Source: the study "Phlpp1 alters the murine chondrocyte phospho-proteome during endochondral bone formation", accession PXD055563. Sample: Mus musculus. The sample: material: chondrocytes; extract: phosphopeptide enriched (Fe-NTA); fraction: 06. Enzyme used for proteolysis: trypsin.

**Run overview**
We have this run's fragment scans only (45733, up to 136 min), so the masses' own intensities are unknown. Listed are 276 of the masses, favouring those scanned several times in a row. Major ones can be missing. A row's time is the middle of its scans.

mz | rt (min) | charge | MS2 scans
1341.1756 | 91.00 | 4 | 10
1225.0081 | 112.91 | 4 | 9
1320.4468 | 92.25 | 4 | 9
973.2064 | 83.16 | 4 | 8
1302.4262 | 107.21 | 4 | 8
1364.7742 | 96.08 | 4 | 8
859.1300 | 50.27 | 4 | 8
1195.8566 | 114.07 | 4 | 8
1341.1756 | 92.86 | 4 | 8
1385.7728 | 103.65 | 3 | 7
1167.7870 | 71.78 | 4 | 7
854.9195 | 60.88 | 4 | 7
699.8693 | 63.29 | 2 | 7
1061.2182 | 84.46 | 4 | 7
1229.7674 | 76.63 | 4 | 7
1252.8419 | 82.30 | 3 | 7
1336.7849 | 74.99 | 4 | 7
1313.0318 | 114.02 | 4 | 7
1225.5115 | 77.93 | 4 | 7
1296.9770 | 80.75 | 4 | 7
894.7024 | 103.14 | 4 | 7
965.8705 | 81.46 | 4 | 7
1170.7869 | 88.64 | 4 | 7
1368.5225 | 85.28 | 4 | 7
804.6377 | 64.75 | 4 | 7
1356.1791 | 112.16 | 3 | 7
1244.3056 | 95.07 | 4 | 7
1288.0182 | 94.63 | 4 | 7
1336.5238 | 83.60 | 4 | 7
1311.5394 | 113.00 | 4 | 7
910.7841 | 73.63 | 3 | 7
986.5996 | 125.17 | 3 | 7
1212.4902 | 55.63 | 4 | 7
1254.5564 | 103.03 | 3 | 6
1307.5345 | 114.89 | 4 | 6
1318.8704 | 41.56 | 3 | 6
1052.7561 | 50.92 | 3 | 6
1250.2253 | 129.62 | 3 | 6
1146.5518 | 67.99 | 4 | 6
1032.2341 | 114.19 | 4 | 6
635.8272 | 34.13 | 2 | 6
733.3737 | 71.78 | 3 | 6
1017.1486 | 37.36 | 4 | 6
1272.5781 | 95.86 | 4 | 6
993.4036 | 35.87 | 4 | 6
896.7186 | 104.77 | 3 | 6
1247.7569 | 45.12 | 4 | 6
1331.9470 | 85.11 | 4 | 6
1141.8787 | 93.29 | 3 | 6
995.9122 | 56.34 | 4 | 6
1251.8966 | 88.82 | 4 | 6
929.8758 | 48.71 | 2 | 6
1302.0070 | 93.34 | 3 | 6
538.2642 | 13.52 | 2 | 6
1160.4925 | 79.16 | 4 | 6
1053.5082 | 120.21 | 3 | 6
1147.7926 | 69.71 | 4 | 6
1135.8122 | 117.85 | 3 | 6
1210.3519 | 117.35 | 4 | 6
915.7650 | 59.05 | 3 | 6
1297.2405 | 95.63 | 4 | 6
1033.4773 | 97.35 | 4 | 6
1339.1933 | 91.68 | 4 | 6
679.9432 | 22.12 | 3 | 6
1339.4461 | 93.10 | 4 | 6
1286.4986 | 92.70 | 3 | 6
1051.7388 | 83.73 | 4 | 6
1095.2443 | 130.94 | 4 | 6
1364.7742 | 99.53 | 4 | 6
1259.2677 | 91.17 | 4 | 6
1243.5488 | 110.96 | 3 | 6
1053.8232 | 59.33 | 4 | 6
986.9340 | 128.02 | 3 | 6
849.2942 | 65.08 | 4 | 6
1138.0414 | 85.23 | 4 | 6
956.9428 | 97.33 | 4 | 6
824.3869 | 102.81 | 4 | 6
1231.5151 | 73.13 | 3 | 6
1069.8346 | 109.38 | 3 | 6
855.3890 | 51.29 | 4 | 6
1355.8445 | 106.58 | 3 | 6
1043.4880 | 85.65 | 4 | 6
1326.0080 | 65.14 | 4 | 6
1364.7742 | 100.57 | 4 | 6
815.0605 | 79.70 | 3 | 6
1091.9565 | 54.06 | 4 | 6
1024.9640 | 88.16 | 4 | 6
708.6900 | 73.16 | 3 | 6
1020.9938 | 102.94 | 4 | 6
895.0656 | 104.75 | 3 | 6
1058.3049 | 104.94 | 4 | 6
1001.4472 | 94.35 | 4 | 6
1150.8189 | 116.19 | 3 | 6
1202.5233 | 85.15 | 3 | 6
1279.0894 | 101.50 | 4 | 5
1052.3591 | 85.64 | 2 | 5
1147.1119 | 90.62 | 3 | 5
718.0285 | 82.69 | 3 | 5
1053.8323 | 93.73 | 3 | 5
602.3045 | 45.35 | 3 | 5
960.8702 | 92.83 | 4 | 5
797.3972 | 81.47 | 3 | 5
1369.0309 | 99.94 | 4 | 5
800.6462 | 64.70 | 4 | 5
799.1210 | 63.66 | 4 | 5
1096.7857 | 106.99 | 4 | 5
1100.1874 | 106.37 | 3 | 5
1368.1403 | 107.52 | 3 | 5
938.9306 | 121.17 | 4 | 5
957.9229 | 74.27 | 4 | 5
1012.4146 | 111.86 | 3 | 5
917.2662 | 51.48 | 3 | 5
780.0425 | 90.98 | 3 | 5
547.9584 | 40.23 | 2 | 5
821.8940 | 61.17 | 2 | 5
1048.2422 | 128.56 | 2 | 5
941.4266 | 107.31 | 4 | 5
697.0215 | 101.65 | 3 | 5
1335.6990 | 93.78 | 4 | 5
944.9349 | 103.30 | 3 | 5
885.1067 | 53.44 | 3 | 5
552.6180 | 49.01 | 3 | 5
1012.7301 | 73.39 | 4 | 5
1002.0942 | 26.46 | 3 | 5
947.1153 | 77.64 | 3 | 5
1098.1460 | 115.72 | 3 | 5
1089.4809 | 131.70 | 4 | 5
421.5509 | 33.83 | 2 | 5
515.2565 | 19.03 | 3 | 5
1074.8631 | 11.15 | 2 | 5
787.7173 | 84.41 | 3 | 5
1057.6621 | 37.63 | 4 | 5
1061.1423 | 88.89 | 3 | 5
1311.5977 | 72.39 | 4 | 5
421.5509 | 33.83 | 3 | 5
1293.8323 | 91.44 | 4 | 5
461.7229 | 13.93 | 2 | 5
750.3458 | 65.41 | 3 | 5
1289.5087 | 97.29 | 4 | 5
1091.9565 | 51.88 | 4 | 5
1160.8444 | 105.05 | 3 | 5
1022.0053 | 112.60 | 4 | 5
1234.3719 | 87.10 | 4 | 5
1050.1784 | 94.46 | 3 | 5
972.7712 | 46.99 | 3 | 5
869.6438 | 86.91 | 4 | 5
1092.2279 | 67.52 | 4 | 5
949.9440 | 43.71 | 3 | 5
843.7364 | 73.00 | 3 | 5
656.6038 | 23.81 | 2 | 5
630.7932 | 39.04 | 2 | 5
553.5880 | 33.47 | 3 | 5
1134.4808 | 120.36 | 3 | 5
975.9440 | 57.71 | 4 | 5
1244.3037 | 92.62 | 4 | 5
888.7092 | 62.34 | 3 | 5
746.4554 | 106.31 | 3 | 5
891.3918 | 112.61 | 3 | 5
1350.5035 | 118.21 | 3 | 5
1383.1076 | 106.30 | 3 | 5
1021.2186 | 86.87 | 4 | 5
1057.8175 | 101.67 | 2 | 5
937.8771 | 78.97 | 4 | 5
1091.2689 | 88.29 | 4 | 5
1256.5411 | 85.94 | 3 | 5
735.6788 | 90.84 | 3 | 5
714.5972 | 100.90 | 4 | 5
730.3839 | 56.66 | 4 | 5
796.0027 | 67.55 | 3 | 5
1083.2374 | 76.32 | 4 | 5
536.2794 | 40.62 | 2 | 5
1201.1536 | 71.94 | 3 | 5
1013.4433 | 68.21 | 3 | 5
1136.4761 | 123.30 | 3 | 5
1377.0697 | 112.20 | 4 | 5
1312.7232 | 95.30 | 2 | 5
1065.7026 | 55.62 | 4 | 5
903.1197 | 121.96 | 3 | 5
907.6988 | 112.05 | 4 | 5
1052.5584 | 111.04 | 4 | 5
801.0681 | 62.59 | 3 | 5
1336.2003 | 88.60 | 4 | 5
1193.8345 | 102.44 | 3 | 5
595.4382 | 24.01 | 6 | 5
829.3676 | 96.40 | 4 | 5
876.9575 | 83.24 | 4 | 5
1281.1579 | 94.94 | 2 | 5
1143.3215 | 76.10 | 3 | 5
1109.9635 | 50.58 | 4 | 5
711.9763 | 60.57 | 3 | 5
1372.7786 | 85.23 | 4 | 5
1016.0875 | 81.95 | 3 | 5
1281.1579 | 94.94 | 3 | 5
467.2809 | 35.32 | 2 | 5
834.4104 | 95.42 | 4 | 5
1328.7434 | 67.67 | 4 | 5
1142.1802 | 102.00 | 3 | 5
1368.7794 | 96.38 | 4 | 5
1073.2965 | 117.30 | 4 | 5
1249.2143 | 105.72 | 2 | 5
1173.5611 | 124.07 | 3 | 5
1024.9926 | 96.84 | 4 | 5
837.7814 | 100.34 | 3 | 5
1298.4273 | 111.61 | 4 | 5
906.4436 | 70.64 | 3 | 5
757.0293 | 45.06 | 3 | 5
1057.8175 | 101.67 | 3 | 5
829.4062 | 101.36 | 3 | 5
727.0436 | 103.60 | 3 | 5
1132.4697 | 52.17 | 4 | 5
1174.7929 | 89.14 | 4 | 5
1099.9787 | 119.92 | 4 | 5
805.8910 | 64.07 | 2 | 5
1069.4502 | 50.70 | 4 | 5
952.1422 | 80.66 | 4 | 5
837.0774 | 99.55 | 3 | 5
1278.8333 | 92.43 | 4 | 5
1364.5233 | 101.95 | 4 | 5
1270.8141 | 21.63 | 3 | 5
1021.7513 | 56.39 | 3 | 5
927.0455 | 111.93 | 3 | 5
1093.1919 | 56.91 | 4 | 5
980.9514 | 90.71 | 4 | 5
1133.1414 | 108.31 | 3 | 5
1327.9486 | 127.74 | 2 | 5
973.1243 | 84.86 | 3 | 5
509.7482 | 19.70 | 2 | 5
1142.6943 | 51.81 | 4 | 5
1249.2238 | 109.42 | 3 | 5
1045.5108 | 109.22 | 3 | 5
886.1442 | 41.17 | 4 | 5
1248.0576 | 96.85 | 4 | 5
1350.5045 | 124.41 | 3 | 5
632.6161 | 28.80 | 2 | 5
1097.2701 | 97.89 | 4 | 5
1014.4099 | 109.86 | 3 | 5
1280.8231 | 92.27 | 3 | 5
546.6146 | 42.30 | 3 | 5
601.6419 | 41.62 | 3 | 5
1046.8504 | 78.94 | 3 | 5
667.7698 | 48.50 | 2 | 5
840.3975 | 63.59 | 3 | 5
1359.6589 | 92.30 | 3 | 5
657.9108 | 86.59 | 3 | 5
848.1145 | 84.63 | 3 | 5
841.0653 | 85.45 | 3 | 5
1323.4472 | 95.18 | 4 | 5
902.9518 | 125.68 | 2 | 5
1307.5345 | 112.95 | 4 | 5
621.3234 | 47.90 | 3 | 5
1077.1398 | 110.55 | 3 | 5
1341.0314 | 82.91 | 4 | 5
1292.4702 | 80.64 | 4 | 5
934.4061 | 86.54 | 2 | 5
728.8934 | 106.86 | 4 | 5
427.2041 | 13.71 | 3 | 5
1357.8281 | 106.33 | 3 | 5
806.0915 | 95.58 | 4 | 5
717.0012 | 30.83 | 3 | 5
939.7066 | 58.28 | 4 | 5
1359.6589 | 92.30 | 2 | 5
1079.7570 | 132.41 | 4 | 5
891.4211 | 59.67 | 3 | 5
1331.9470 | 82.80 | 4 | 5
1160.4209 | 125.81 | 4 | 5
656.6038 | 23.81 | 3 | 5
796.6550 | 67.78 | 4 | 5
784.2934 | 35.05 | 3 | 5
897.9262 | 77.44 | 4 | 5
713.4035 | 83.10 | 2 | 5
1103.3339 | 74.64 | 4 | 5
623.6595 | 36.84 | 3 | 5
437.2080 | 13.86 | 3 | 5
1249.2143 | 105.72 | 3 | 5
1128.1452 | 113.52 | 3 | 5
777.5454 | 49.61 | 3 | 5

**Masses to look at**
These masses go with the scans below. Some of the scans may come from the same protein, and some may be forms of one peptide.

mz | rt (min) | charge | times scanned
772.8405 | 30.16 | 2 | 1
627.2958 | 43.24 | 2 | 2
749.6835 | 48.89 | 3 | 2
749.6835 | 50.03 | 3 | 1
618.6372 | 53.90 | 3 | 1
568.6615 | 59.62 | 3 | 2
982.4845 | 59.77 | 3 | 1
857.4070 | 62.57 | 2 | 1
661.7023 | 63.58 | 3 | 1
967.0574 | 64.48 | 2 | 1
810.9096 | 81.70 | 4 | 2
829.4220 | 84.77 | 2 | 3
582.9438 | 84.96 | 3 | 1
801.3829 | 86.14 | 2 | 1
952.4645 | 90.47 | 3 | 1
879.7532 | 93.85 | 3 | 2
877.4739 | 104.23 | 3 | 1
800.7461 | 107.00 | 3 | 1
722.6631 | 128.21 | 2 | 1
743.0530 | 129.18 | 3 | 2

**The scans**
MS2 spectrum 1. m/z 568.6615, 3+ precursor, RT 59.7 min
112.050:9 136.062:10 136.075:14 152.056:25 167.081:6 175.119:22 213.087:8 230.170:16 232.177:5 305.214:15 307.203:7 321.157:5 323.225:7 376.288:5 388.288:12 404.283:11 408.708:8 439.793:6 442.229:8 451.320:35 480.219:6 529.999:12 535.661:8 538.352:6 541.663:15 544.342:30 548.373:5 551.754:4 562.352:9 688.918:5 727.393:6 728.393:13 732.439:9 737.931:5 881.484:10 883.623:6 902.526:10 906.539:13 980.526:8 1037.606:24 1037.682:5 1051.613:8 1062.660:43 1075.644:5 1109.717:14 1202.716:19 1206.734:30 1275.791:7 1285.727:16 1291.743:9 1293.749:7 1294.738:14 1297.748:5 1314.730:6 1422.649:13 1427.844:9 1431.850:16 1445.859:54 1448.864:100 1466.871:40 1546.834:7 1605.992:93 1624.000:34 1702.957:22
Hits:
1. [+304.2071]-VAS[+79.9663]PTSGLK[+304.2071]R (85%)
Ions assigned:
  1062.660 y7
  544.342 b3-H3PO4
  175.119 y1
  1202.716 y9-H3PO4
  305.214 tag ion
  404.283 b1
  376.288 a1

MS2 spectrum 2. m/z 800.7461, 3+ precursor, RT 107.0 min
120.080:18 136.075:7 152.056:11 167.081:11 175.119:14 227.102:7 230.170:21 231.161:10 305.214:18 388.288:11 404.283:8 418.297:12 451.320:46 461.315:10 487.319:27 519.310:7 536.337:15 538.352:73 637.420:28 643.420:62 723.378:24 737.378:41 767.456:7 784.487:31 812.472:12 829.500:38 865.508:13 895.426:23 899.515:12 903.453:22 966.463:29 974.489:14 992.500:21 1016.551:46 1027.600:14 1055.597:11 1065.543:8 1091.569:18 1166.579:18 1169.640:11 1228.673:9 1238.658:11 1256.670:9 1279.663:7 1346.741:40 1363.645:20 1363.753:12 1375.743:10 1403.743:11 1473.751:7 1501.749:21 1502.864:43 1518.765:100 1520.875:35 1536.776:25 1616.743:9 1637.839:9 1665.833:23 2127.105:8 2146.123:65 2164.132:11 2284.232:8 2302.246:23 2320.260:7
Hits:
1. [+304.2071]-RIS[+79.9663]WPENSFDFVSK[+304.2071] (99%)
Ions assigned:
  1518.765 b10-H3PO4
  538.352 y2
  643.420 b3-H3PO4
  451.320 y1
  737.378 y10(2+)
  829.500 b4-H3PO4
  784.487 y4
  637.420 y3
  1665.833 b11-H3PO4
  120.080 F immonium
  305.214 tag ion
  899.515 y5
  1055.597 b6-H3PO4
  1403.743 b9-H3PO4
  1169.640 b7-H3PO4
  461.315 b1
  231.161 b1(2+)
  1616.743 b10
  1256.670 b8-H3PO4
  1473.751 y10
  767.456 y4-NH3
  227.102 PE internal

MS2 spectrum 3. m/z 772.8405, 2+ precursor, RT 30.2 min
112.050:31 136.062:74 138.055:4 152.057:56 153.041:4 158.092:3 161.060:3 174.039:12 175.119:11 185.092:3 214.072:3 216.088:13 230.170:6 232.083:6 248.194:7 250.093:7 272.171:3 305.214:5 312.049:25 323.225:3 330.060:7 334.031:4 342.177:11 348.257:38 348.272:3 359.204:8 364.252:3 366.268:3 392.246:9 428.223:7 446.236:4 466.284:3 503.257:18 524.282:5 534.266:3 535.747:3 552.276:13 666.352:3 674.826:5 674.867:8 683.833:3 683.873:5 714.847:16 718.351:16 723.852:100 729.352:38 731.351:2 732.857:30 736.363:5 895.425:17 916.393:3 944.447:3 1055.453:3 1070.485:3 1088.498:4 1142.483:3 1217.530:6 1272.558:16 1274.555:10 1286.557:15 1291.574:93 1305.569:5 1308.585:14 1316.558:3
Hits:
1. [+304.2071]-SC[+57.0215]PS[+79.9663]PEGSPSR (99%)
Ions assigned:
  723.852 p-H3PO4(2+)
  729.352 y7
  503.257 y5
  895.425 y9-H3PO4
  718.351 b4-H3PO4
  552.276 b2
  342.177 y3-NH3
  175.119 y1
  392.246 b1
  359.204 y3
  428.223 y4-H2O
  305.214 tag ion
  524.282 a2
  446.236 y4
  1088.498 b8-H3PO4
  364.252 a1
  534.266 b2-H2O
  1055.453 y10-H3PO4
  944.447 b6-H3PO4
  158.092 y1-NH3

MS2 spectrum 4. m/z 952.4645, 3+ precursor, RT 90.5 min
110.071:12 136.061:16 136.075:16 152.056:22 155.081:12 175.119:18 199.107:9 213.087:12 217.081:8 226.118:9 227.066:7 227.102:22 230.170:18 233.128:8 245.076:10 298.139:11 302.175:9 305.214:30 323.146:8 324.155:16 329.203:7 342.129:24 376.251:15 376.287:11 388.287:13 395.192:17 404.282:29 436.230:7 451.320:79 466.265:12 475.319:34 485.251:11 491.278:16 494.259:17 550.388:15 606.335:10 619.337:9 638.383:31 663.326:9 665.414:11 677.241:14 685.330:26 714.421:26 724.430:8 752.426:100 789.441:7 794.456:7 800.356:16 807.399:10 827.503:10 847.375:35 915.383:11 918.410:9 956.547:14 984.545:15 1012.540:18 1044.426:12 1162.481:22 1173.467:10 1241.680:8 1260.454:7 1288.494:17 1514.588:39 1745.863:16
Hits:
1. [+304.2071]-VAYNPYPEDYGDIEIGS[+79.9663]HK[+304.2071] (99%)
Ions assigned:
  752.426 b4
  451.320 y1
  475.319 b2
  638.383 b3
  305.214 tag ion
  404.282 b1
  714.421 y4-H3PO4
  342.129 PED internal
  1012.540 b6
  1745.863 y13-H3PO4
  136.075 Y immonium
  984.545 a6
  677.241 PEDYGD internal
  956.547 y6-H3PO4
  110.071 H immonium
  376.287 a1
  827.503 y5-H3PO4
  1241.680 y9-H3PO4
  724.430 a4
  329.203 y3-H3PO4(2+)

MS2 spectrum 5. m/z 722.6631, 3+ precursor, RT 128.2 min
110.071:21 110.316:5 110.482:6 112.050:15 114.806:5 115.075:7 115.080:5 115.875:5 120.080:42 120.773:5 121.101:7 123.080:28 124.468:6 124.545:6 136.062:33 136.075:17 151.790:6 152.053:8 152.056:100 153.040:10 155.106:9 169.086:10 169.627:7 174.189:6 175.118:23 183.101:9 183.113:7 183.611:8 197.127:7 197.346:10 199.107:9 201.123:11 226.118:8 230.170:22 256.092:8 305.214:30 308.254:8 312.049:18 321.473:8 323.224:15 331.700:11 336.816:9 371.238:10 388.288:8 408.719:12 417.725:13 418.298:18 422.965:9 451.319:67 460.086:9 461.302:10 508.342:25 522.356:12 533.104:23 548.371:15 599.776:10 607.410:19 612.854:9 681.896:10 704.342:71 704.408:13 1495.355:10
Hits: unidentified

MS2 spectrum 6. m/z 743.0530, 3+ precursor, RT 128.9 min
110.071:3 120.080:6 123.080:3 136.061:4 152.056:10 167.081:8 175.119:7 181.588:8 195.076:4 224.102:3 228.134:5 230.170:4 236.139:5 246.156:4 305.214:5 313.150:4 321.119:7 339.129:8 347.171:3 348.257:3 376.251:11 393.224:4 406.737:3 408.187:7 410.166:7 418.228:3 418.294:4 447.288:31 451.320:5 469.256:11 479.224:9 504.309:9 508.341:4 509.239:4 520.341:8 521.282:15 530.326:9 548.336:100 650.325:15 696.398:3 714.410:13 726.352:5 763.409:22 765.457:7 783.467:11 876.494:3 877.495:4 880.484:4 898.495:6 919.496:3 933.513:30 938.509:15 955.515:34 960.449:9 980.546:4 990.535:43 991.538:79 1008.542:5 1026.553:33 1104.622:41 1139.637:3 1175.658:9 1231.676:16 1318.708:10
Hits:
1. [+304.2071]-AATPS[+79.9663]PSGAIGGLLEQFAR (98%)
Ions assigned:
  548.336 b3
  990.535 y9
  955.515 b8-H3PO4
  1026.553 b9-H3PO4
  447.288 b2
  933.513 y8
  763.409 y6
  1231.676 y12
  650.325 y5
  521.282 y4
  714.410 b5-H3PO4
  376.251 b1
  1318.708 y13
  530.326 b3-H2O
  520.341 a3
  175.119 y1
  898.495 b7-H3PO4
  120.080 F immonium
  228.134 IGG internal
  305.214 tag ion
  313.150 PSGA internal
  393.224 y3
  246.156 y2
  876.494 y7
  347.171 QFA internal
  348.257 a1
  1139.637 b10-H3PO4

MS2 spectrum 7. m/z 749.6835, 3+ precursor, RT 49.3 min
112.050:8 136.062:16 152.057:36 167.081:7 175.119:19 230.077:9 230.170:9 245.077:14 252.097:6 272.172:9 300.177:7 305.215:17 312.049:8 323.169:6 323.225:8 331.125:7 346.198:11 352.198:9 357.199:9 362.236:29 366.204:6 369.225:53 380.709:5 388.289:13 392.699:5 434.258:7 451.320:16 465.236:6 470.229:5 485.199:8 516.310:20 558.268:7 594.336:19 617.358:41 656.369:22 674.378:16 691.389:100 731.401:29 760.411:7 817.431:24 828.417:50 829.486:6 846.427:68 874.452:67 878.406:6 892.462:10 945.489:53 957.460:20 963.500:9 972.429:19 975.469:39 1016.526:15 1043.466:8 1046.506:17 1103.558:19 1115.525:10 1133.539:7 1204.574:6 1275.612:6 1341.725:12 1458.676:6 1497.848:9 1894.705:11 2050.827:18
Hits:
1. [+304.2071]-GPGTGGDEASAAGGS[+79.9663]PPQPPR (99%)
Ions assigned:
  691.389 y6
  846.427 b7
  874.452 y9-H3PO4
  369.225 y3
  945.489 y10-H3PO4
  828.417 b7-H2O
  617.358 b4
  975.469 b8
  362.236 b1
  731.401 b6
  817.431 y8-H3PO4
  656.369 b5-H2O
  516.310 b3
  957.460 b8-H2O
  1103.558 y12-H3PO4
  175.119 y1
  972.429 y9
  594.336 y5
  305.215 tag ion
  1046.506 b9
  674.378 b5
  1016.526 y11-H3PO4
  245.077 DE internal
  346.198 y6(2+)
  1115.525 b10-H2O
  352.198 y3-NH3
  272.172 y2
  230.077 GGD internal
  1043.466 y10
  485.199 PGTGGD internal
  331.125 TGGD internal
  760.411 y7-H3PO4
  1133.539 b10
  1458.676 b15-H3PO4
  323.169 PPQ internal
  1204.574 b11
  1275.612 b12
  380.709 y7-H3PO4(2+)

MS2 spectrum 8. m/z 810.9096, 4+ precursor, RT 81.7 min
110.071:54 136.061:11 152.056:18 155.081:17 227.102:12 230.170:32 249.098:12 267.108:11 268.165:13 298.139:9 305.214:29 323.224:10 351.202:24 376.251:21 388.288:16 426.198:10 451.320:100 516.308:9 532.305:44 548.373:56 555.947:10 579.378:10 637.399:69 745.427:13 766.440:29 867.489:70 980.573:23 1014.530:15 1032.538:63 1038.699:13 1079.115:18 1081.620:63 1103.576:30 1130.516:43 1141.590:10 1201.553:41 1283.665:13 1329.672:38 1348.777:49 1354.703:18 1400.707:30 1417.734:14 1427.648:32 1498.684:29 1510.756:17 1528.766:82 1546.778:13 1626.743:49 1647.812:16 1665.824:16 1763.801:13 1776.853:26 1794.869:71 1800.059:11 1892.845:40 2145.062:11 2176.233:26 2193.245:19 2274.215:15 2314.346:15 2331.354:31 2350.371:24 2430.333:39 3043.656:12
Hits:
1. [+304.2071]-RQSS[+79.9663]TADAPEAQHEPGITITEWK[+304.2071] (50%)
2. [+304.2071]-RQSST[+79.9663]ADAPEAQHEPGITITEWK[+304.2071] (25%)
3. [+304.2071]-RQS[+79.9663]STADAPEAQHEPGITITEWK[+304.2071] (20%)
The fragments leave the site open.
Ions assigned (best match):
  451.320 y1
  1528.766 b12-H3PO4
  1794.869 b14-H3PO4
  867.489 y4
  637.399 y2
  1032.538 b7-H3PO4
  1081.620 y6
  110.071 H immonium
  1348.777 y9
  1626.743 b12
  532.305 y6-H2O(2+)
  1130.516 b7
  1201.553 b8
  1892.845 b14
  1329.672 b10-H3PO4
  1427.648 b10
  1103.576 b8-H3PO4
  1400.707 b11-H3PO4
  1498.684 b11
  305.214 tag ion
  766.440 y3
  980.573 y5
  155.081 PG internal
  1665.824 b13-H3PO4
  268.165 PGI internal
  1763.801 b13
  745.427 b4-H3PO4
  249.098 HE-H2O internal
  227.102 PE internal
  267.108 HE internal
  426.198 PEAQ internal
  298.139 APE internal

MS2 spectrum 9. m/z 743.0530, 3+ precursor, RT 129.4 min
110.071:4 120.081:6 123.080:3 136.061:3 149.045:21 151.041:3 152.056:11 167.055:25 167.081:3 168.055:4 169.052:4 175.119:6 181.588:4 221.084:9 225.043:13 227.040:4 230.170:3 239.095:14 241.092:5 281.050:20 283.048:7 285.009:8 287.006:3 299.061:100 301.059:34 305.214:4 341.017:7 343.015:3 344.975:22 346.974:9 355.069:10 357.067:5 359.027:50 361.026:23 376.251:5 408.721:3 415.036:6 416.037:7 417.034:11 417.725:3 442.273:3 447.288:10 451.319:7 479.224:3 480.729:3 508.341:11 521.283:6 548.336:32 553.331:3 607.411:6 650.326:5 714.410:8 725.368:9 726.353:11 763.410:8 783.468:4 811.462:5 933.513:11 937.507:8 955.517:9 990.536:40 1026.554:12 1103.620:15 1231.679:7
Same precursor as scan 6 and at about the same time. Shared peaks include that scan's b3, y1, y4, y5, y6, y8, y9 and y12.
Hits:
1. [+304.2071]-AATPS[+79.9663]PSGAIGGLLEQFAR (90%)
2. [+304.2071]-AATPSPS[+79.9663]GAIGGLLEQFAR (5%)
The fragments leave the site open.
Ions assigned (best match):
  990.536 y9
  548.336 b3
  1103.620 y10
  1026.554 b9-H3PO4
  933.513 y8
  447.288 b2
  955.517 b8-H3PO4
  763.410 y6
  714.410 b5-H3PO4
  1231.679 y12
  120.081 F immonium
  521.283 y4
  175.119 y1
  811.462 b6-H3PO4
  376.251 b1
  650.326 y5
  305.214 tag ion

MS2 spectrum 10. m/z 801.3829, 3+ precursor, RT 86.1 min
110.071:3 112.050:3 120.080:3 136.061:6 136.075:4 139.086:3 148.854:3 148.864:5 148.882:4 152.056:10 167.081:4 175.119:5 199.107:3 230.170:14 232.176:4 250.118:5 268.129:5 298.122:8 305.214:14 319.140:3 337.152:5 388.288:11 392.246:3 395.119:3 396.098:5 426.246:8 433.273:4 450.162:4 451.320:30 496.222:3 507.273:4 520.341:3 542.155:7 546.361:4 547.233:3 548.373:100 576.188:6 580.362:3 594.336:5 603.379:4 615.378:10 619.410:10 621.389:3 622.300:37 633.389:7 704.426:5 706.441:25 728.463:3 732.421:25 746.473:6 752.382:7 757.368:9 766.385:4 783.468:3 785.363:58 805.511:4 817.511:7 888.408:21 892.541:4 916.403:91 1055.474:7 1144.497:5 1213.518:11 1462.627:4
Hits:
1. [+304.2071]-SDDYMPMS[+79.9663]PTSVSAPK[+304.2071] at M+1 (90%)
2. [+304.2071]-SDDYMPMSPT[+79.9663]SVSAPK[+304.2071] at M+1 (5%)
The fragments leave the site open.
Ions assigned (best match):
  548.373 y2
  916.403 b5
  785.363 b4
  622.300 b3
  451.320 y1
  706.441 y4
  888.408 a5
  305.214 tag ion
  1213.518 b8-H3PO4
  619.410 y3
  757.368 a4
  396.098 PMS[+79.9663] internal
  1144.497 b7
  507.273 b2
  136.075 Y immonium
  805.511 y5
  892.541 y6
  392.246 b1
  199.107 PT internal

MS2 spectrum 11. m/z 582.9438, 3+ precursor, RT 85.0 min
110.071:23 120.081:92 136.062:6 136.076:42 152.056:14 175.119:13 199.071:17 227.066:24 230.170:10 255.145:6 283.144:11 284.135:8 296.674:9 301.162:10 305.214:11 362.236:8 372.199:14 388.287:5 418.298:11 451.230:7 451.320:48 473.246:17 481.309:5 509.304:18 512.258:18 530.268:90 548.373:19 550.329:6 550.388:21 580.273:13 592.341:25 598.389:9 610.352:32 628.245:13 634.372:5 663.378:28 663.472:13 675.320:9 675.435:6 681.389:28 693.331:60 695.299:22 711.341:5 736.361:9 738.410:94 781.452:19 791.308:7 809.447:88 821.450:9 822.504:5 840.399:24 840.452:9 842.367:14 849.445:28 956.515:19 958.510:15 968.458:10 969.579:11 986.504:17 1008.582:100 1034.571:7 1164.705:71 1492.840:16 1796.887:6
Hits:
1. [+304.2071]-GFTAGAFYGTAGS[+79.9663]R (98%)
Ions assigned:
  738.410 b5
  120.081 F immonium
  530.268 y6-H3PO4
  809.447 b6
  693.331 y7-H3PO4
  136.076 Y immonium
  610.352 b3
  681.389 b4
  663.378 b4-H2O
  592.341 b3-H2O
  840.399 y8-H3PO4
  956.515 b7
  781.452 a6
  509.304 b2
  473.246 y5-H3PO4
  372.199 y4-H3PO4
  628.245 y6
  175.119 y1
  305.214 tag ion
  301.162 y3-H3PO4
  968.458 y10-H3PO4
  362.236 b1
  791.308 y7
  481.309 a2

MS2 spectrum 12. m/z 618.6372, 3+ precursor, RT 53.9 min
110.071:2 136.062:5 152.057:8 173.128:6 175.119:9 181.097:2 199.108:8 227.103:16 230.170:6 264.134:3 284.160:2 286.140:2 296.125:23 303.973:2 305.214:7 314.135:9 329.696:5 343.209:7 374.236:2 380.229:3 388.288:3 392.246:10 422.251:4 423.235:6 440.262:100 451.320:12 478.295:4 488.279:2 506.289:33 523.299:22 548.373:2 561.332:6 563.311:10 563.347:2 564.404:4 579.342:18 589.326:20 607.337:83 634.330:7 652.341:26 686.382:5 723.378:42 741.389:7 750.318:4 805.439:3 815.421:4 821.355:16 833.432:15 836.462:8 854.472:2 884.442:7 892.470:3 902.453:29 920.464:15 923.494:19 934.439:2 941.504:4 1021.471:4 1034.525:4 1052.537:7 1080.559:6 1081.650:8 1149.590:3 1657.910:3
Hits:
1. [+304.2071]-SNTPESIAET[+79.9663]PPAR (99%)
Ions assigned:
  440.262 y4
  607.337 b3
  723.378 y7-H3PO4
  506.289 b2
  902.453 b6-H2O
  652.341 y6-H3PO4
  296.125 PES-H2O internal
  523.299 y5-H3PO4
  589.326 b3-H2O
  923.494 y9-H3PO4
  579.342 a3
  227.103 PE internal
  821.355 y7
  833.432 b5
  920.464 b6
  392.246 b1
  175.119 y1
  314.135 PES internal
  836.462 y8-H3PO4
  199.108 TP internal
  305.214 tag ion
  343.209 y3
  1052.537 y10-H3PO4
  423.235 y4-NH3
  686.382 b4-H2O
  750.318 y6
  1021.471 y9
  815.421 b5-H2O
  478.295 a2
  422.251 y4-H2O
  892.470 a6
  1149.590 y11-H3PO4
  805.439 a5
  181.097 TP-H2O internal
  934.439 y8
  488.279 b2-H2O

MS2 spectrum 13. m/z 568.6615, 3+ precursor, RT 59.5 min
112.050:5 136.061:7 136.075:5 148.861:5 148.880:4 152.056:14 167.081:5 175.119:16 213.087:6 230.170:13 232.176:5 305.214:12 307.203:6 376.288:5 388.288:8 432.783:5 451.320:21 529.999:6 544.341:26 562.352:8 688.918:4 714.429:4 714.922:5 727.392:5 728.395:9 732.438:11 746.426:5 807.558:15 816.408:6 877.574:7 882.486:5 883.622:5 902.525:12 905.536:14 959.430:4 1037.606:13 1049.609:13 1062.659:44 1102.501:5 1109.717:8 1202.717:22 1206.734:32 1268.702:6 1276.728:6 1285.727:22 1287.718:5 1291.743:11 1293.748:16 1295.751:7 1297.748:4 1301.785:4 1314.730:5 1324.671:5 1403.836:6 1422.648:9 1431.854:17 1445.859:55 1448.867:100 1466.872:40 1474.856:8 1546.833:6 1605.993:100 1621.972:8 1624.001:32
Hits:
1. [+304.2071]-VAS[+79.9663]PTSGLK[+304.2071]R (90%)
Ions assigned:
  1062.659 y7
  544.341 b3-H3PO4
  1202.717 y9-H3PO4
  1431.854 b9-H3PO4
  175.119 y1
  305.214 tag ion
  376.288 a1
  432.783 y5(2+)

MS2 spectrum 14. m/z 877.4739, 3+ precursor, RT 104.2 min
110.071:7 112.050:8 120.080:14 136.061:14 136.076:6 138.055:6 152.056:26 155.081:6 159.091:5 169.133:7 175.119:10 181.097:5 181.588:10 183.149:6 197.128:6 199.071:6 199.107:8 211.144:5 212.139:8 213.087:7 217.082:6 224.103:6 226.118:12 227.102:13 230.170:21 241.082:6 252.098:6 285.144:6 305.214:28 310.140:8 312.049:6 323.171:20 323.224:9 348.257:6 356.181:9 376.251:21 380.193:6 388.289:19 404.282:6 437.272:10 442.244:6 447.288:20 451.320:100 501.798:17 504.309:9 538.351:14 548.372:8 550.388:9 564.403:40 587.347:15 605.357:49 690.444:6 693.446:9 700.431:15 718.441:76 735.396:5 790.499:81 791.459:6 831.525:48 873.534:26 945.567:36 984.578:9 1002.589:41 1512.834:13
Hits:
1. [+304.2071]-AAGTLLNGPPQFSTT[+79.9663]PEIK[+304.2071] (95%)
Ions assigned:
  451.320 y1
  790.499 y4
  718.441 b5
  605.357 b4
  831.525 b6
  1002.589 b8
  564.403 y2
  945.567 b7
  305.214 tag ion
  873.534 y5-H3PO4
  376.251 b1
  447.288 b2
  323.171 PPQ internal
  700.431 b5-H2O
  587.347 b4-H2O
  120.080 F immonium
  227.102 PE internal
  226.118 PQ internal
  437.272 y5-H3PO4(2+)
  984.578 b8-H2O
  504.309 b3
  693.446 y3
  199.107 PE-CO internal
  380.193 GPPQ internal
  155.081 GP internal
  690.444 a5
  348.257 a1

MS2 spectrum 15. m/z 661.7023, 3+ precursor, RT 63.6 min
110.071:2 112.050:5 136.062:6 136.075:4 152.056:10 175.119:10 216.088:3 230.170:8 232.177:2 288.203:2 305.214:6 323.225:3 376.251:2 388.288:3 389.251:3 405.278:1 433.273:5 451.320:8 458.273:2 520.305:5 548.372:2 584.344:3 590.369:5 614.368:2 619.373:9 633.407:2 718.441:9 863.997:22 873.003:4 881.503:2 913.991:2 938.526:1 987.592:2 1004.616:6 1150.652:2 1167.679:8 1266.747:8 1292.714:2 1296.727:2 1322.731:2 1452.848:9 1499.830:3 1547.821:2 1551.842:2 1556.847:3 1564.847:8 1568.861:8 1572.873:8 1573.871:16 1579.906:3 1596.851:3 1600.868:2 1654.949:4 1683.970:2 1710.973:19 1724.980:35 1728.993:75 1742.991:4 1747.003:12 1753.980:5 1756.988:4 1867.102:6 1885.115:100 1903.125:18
Hits:
1. [+304.2071]-QSVVYGGK[+304.2071]S[+79.9663]TIR (95%)
Ions assigned:
  175.119 y1
  1452.848 y11-H3PO4
  619.373 b3
  718.441 b4
  1167.679 y8-H3PO4
  1266.747 y9-H3PO4
  1004.616 y7-H3PO4
  305.214 tag ion
  520.305 b2
  433.273 b1
  136.075 Y immonium
  389.251 y3
  584.344 y8-H3PO4(2+)
  288.203 y2
  881.503 b5
  458.273 y4-H3PO4
  938.526 b6
  405.278 a1

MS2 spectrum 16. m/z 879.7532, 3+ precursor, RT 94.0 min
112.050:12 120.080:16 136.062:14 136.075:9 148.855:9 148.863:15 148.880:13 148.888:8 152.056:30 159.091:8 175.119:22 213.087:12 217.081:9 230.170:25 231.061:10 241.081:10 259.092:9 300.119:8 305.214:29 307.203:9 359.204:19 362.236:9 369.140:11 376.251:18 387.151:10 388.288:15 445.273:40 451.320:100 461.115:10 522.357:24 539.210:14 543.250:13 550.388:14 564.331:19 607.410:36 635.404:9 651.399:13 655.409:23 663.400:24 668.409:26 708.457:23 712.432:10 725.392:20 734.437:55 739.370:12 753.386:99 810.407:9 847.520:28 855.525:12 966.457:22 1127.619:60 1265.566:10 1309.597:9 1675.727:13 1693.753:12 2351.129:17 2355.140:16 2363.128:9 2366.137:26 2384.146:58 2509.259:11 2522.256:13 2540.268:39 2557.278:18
Hits:
1. [+304.2071]-ATSVALPGWSPSDNRS[+79.9663]SFMSR (35%)
2. [+304.2071]-ATSVALPGWSPSDNRSSFMS[+79.9663]R (30%)
3. [+304.2071]-ATSVALPGWSPSDNRSS[+79.9663]FMSR (25%)
The fragments leave the site open.
Ions assigned (best match):
  734.437 b5
  305.214 tag ion
  847.520 b6
  663.400 b4
  966.457 y8-H3PO4
  175.119 y1
  564.331 b3
  376.251 b1
  120.080 F immonium
  1265.566 y11-H3PO4
  635.404 a4
  159.091 W immonium

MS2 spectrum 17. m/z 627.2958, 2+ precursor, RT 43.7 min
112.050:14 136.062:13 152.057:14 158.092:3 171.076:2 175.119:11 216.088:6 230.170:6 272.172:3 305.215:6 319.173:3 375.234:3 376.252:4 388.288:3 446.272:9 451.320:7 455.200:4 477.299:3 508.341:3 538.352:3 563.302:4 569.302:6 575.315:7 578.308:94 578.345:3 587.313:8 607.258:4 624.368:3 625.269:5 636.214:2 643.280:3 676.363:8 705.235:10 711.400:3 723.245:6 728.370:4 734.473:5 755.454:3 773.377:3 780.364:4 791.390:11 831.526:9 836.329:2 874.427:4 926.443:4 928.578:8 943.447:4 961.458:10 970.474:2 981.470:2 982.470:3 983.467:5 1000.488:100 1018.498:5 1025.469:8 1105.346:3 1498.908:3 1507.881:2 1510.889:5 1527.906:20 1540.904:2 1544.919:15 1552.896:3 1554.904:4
Hits:
1. [+304.2071]-ATFSGS[+79.9663]SGR (85%)
2. [+304.2071]-ATFS[+79.9663]GSSGR (5%)
The fragments leave the site open.
Ions assigned (best match):
  578.308 p-H3PO4(2+)
  175.119 y1
  305.215 tag ion
  376.252 b1
  780.364 y8-H3PO4
  319.173 y3
  158.092 y1-NH3
  624.368 b3
  477.299 b2
  711.400 b4

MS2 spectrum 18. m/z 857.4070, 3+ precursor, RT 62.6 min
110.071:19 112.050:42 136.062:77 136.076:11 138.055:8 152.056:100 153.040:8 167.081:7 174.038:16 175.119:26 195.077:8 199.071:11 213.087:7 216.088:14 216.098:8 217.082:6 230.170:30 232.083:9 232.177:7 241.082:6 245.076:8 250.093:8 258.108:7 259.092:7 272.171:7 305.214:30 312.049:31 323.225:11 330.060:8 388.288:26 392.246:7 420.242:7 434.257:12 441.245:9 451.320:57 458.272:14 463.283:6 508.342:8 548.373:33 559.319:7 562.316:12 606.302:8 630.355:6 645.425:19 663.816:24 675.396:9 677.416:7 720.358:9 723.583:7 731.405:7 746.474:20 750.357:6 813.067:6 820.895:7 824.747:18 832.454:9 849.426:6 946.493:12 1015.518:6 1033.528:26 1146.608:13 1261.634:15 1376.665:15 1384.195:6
Hits:
1. [+304.2071]-EAGLS[+79.9663]QSHDDLSNTTATPSVR (65%)
2. [+304.2071]-EAGLSQS[+79.9663]HDDLSNTTATPSVR (35%)
The fragments leave the site open.
Ions assigned (best match):
  305.214 tag ion
  1033.528 y10
  175.119 y1
  663.816 b10-H3PO4(2+)
  110.071 H immonium
  824.747 p-H3PO4(3+)
  1261.634 y12
  1376.665 y13
  458.272 y4
  1146.608 y11
  946.493 y9
  562.316 b3
  434.257 b1
  441.245 y4-NH3
  720.358 b11-H3PO4(2+)
  832.454 y8
  675.396 b4
  606.302 b9-H3PO4(2+)
  820.895 b13-H3PO4(2+)
  731.405 y7
  559.319 y5
  630.355 y6
  1015.518 y10-H2O

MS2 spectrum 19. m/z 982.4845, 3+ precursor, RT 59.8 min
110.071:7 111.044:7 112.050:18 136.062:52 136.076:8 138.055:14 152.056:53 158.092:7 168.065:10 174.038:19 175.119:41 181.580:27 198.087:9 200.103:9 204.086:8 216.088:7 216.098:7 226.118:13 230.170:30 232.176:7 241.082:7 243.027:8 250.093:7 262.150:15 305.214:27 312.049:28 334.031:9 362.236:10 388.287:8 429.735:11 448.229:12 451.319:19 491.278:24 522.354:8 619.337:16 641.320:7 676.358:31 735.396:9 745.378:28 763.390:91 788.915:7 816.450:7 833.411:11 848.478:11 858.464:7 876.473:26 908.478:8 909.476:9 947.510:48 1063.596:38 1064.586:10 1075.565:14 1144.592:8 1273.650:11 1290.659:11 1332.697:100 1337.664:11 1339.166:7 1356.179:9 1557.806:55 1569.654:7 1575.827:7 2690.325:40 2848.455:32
Hits:
1. [+304.2071]-GEQGSLAQSQPQPGDK[+304.2071]NS[+79.9663]WSR (99%)
Ions assigned:
  1332.697 y9-H3PO4
  763.390 b5
  1557.806 y11-H3PO4
  947.510 b7
  175.119 y1
  1063.596 y6-H3PO4
  676.358 b4
  745.378 b5-H2O
  305.214 tag ion
  876.473 b6
  491.278 b2
  619.337 b3
  262.150 y2
  1075.565 b8
  226.118 QP internal
  448.229 y3
  1290.659 b10
  848.478 a6
  362.236 b1
  735.396 a5
  198.087 QS-H2O internal
  200.103 AQ internal
  1144.592 b9-H2O
  816.450 PGDK[+304.2071]N internal
  858.464 b6-H2O
  158.092 y1-NH3
  216.098 QS internal

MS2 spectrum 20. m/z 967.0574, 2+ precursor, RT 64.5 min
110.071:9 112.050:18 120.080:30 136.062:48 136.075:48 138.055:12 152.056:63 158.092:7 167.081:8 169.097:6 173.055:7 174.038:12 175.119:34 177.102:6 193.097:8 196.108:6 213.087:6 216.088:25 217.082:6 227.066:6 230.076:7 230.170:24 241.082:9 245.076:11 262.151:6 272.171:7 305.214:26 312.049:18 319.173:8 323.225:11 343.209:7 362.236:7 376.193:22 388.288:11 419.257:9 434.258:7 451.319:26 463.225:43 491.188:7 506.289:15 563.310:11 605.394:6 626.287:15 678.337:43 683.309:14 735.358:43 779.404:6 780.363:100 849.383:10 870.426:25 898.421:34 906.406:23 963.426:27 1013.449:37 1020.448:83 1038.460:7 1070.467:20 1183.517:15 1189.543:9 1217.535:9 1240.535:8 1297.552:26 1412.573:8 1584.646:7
Hits: not identified

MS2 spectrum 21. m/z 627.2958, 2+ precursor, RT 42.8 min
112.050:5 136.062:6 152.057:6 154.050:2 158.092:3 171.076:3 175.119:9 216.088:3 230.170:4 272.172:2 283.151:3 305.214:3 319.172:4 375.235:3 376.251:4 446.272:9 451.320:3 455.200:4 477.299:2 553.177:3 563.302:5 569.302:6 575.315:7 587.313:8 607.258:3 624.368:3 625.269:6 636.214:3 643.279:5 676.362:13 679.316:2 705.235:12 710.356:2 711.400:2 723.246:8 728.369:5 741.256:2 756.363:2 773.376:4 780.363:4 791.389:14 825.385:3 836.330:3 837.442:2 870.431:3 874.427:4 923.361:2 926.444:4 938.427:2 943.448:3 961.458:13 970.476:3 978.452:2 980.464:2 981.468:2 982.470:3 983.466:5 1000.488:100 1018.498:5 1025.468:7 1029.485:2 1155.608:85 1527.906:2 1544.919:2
The same precursor as scan 17. Recurring here: that scan's b1, b2, b3, b4, y1 and y3.
Hits:
1. [+304.2071]-ATFSGS[+79.9663]SGR (85%)
Ions assigned:
  175.119 y1
  319.172 y3
  780.363 y8-H3PO4
  376.251 b1
  624.368 b3
  305.214 tag ion
  158.092 y1-NH3
  711.400 b4
  477.299 b2
  679.316 y7-H3PO4
  837.442 b6-H3PO4

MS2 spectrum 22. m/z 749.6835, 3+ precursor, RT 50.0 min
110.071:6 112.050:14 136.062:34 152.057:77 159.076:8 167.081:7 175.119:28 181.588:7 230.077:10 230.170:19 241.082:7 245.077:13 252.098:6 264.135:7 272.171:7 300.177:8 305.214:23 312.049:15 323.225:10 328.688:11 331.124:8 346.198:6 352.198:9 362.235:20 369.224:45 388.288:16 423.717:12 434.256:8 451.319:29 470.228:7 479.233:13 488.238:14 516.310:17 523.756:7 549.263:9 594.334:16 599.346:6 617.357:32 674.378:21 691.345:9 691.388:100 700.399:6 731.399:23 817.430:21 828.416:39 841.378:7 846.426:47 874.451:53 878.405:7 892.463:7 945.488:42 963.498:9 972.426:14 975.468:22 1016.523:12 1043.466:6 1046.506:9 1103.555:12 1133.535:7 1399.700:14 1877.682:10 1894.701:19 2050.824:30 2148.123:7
The same precursor as scan 7. Shared peaks include scan 7's y1, y2, y3, y5, y6, y6(2+), y9 and y10.
Hits:
1. [+304.2071]-GPGTGGDEASAAGGS[+79.9663]PPQPPR (99%)
Ions assigned:
  691.388 y6
  874.451 y9-H3PO4
  846.426 b7
  369.224 y3
  945.488 y10-H3PO4
  828.416 b7-H2O
  617.357 b4
  175.119 y1
  731.399 b6
  305.214 tag ion
  975.468 b8
  674.378 b5
  817.430 y8-H3PO4
  362.235 b1
  516.310 b3
  594.334 y5
  972.426 y9
  245.077 DE internal
  1103.555 y12-H3PO4
  1016.523 y11-H3PO4
  230.077 GGD internal
  1046.506 b9
  352.198 y3-NH3
  159.076 GT internal
  331.124 TGGD internal
  272.171 y2
  1133.535 b10
  1043.466 y10
  599.346 b4-H2O
  346.198 y6(2+)

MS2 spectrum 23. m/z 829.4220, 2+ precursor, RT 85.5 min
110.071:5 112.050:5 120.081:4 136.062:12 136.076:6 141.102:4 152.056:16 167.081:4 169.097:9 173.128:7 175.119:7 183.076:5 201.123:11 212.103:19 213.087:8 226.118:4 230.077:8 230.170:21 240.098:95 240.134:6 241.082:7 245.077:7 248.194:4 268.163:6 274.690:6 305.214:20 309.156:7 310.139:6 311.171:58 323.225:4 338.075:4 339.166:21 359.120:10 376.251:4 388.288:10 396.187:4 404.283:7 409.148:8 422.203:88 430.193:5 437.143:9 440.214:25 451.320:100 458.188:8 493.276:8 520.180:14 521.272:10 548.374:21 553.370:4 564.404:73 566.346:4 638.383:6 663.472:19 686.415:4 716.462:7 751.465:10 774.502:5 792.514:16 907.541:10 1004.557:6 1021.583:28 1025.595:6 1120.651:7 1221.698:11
Hits:
1. [+42.0106]-AS[+79.9663]GVTVNDEVIK[+304.2071] (99%)
Ions assigned:
  451.320 y1
  240.098 b3-H3PO4
  564.404 y2
  1021.583 y6
  440.214 b5-H3PO4
  339.166 b4-H3PO4
  305.214 tag ion
  663.472 y3
  792.514 y4
  520.180 b5-H2O
  1221.698 y8
  201.123 VT internal
  359.120 NDE internal
  907.541 y5
  437.143 b4
  409.148 a4
  230.077 ND internal
  458.188 VNDE internal
  173.128 VT-CO internal
  1120.651 y7
  245.077 DE internal
  1004.557 y6-NH3
  183.076 b2-H3PO4
  430.193 TVND internal
  774.502 y4-H2O
  338.075 b3

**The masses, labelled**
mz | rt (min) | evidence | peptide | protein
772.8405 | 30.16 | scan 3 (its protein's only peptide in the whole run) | [+304.2071]-SC[+57.0215]PS[+79.9663]PEGSPSR | Hjurp (rests on one peptide)
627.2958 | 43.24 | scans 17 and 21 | [+304.2071]-ATFSGS[+79.9663]SGR (site uncertain) | Irs2
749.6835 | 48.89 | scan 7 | [+304.2071]-GPGTGGDEASAAGGS[+79.9663]PPQPPR | Irs2
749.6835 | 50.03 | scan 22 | [+304.2071]-GPGTGGDEASAAGGS[+79.9663]PPQPPR | Irs2
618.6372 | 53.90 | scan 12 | [+304.2071]-SNTPESIAET[+79.9663]PPAR | Irs2
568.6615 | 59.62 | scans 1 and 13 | [+304.2071]-VAS[+79.9663]PTSGLK[+304.2071]R | Irs2
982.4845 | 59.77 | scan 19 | [+304.2071]-GEQGSLAQSQPQPGDK[+304.2071]NS[+79.9663]WSR | Irs2
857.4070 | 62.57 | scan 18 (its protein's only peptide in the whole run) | [+304.2071]-EAGLS[+79.9663]QSHDDLSNTTATPSVR (site uncertain) | C2cd2l (rests on one peptide)
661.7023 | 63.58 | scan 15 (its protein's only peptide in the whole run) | [+304.2071]-QSVVYGGK[+304.2071]S[+79.9663]TIR | Prpf31 (rests on one peptide)
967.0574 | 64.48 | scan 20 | unknown | -
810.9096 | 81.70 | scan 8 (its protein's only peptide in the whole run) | [+304.2071]-RQSS[+79.9663]TADAPEAQHEPGITITEWK[+304.2071] (site uncertain) | Phkb (rests on one peptide)
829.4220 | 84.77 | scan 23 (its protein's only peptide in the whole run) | [+42.0106]-AS[+79.9663]GVTVNDEVIK[+304.2071] | Cfl2 (rests on one peptide)
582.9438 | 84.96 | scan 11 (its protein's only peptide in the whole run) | [+304.2071]-GFTAGAFYGTAGS[+79.9663]R | Tspan9 (rests on one peptide)
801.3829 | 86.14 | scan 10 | [+304.2071]-SDDYMPMS[+79.9663]PTSVSAPK[+304.2071] at M+1 (site uncertain) | Irs2
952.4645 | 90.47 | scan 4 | [+304.2071]-VAYNPYPEDYGDIEIGS[+79.9663]HK[+304.2071] | Irs2
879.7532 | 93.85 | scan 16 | [+304.2071]-ATSVALPGWSPSDNRS[+79.9663]SFMSR (site uncertain) | Pkn2
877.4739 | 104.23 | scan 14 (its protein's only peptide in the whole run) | [+304.2071]-AAGTLLNGPPQFSTT[+79.9663]PEIK[+304.2071] | Cnot3 (rests on one peptide)
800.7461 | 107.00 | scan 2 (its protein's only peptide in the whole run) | [+304.2071]-RIS[+79.9663]WPENSFDFVSK[+304.2071] | Serhl (rests on one peptide)
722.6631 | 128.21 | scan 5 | unknown | -
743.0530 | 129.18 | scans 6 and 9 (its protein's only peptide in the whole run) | [+304.2071]-AATPS[+79.9663]PSGAIGGLLEQFAR | Mtmr14 (rests on one peptide)

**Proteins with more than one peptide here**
- Scans 1, 4, 7, 10, 12, 13, 17, 19, 21 and 22: 7 peptides of Insulin receptor substrate 2 (Irs2, P81122). These scans cover residues 52-72, 515-528, 599-607, 619-637, 668-683, 1087-1096 and 1249-1269 of its 1321 residues.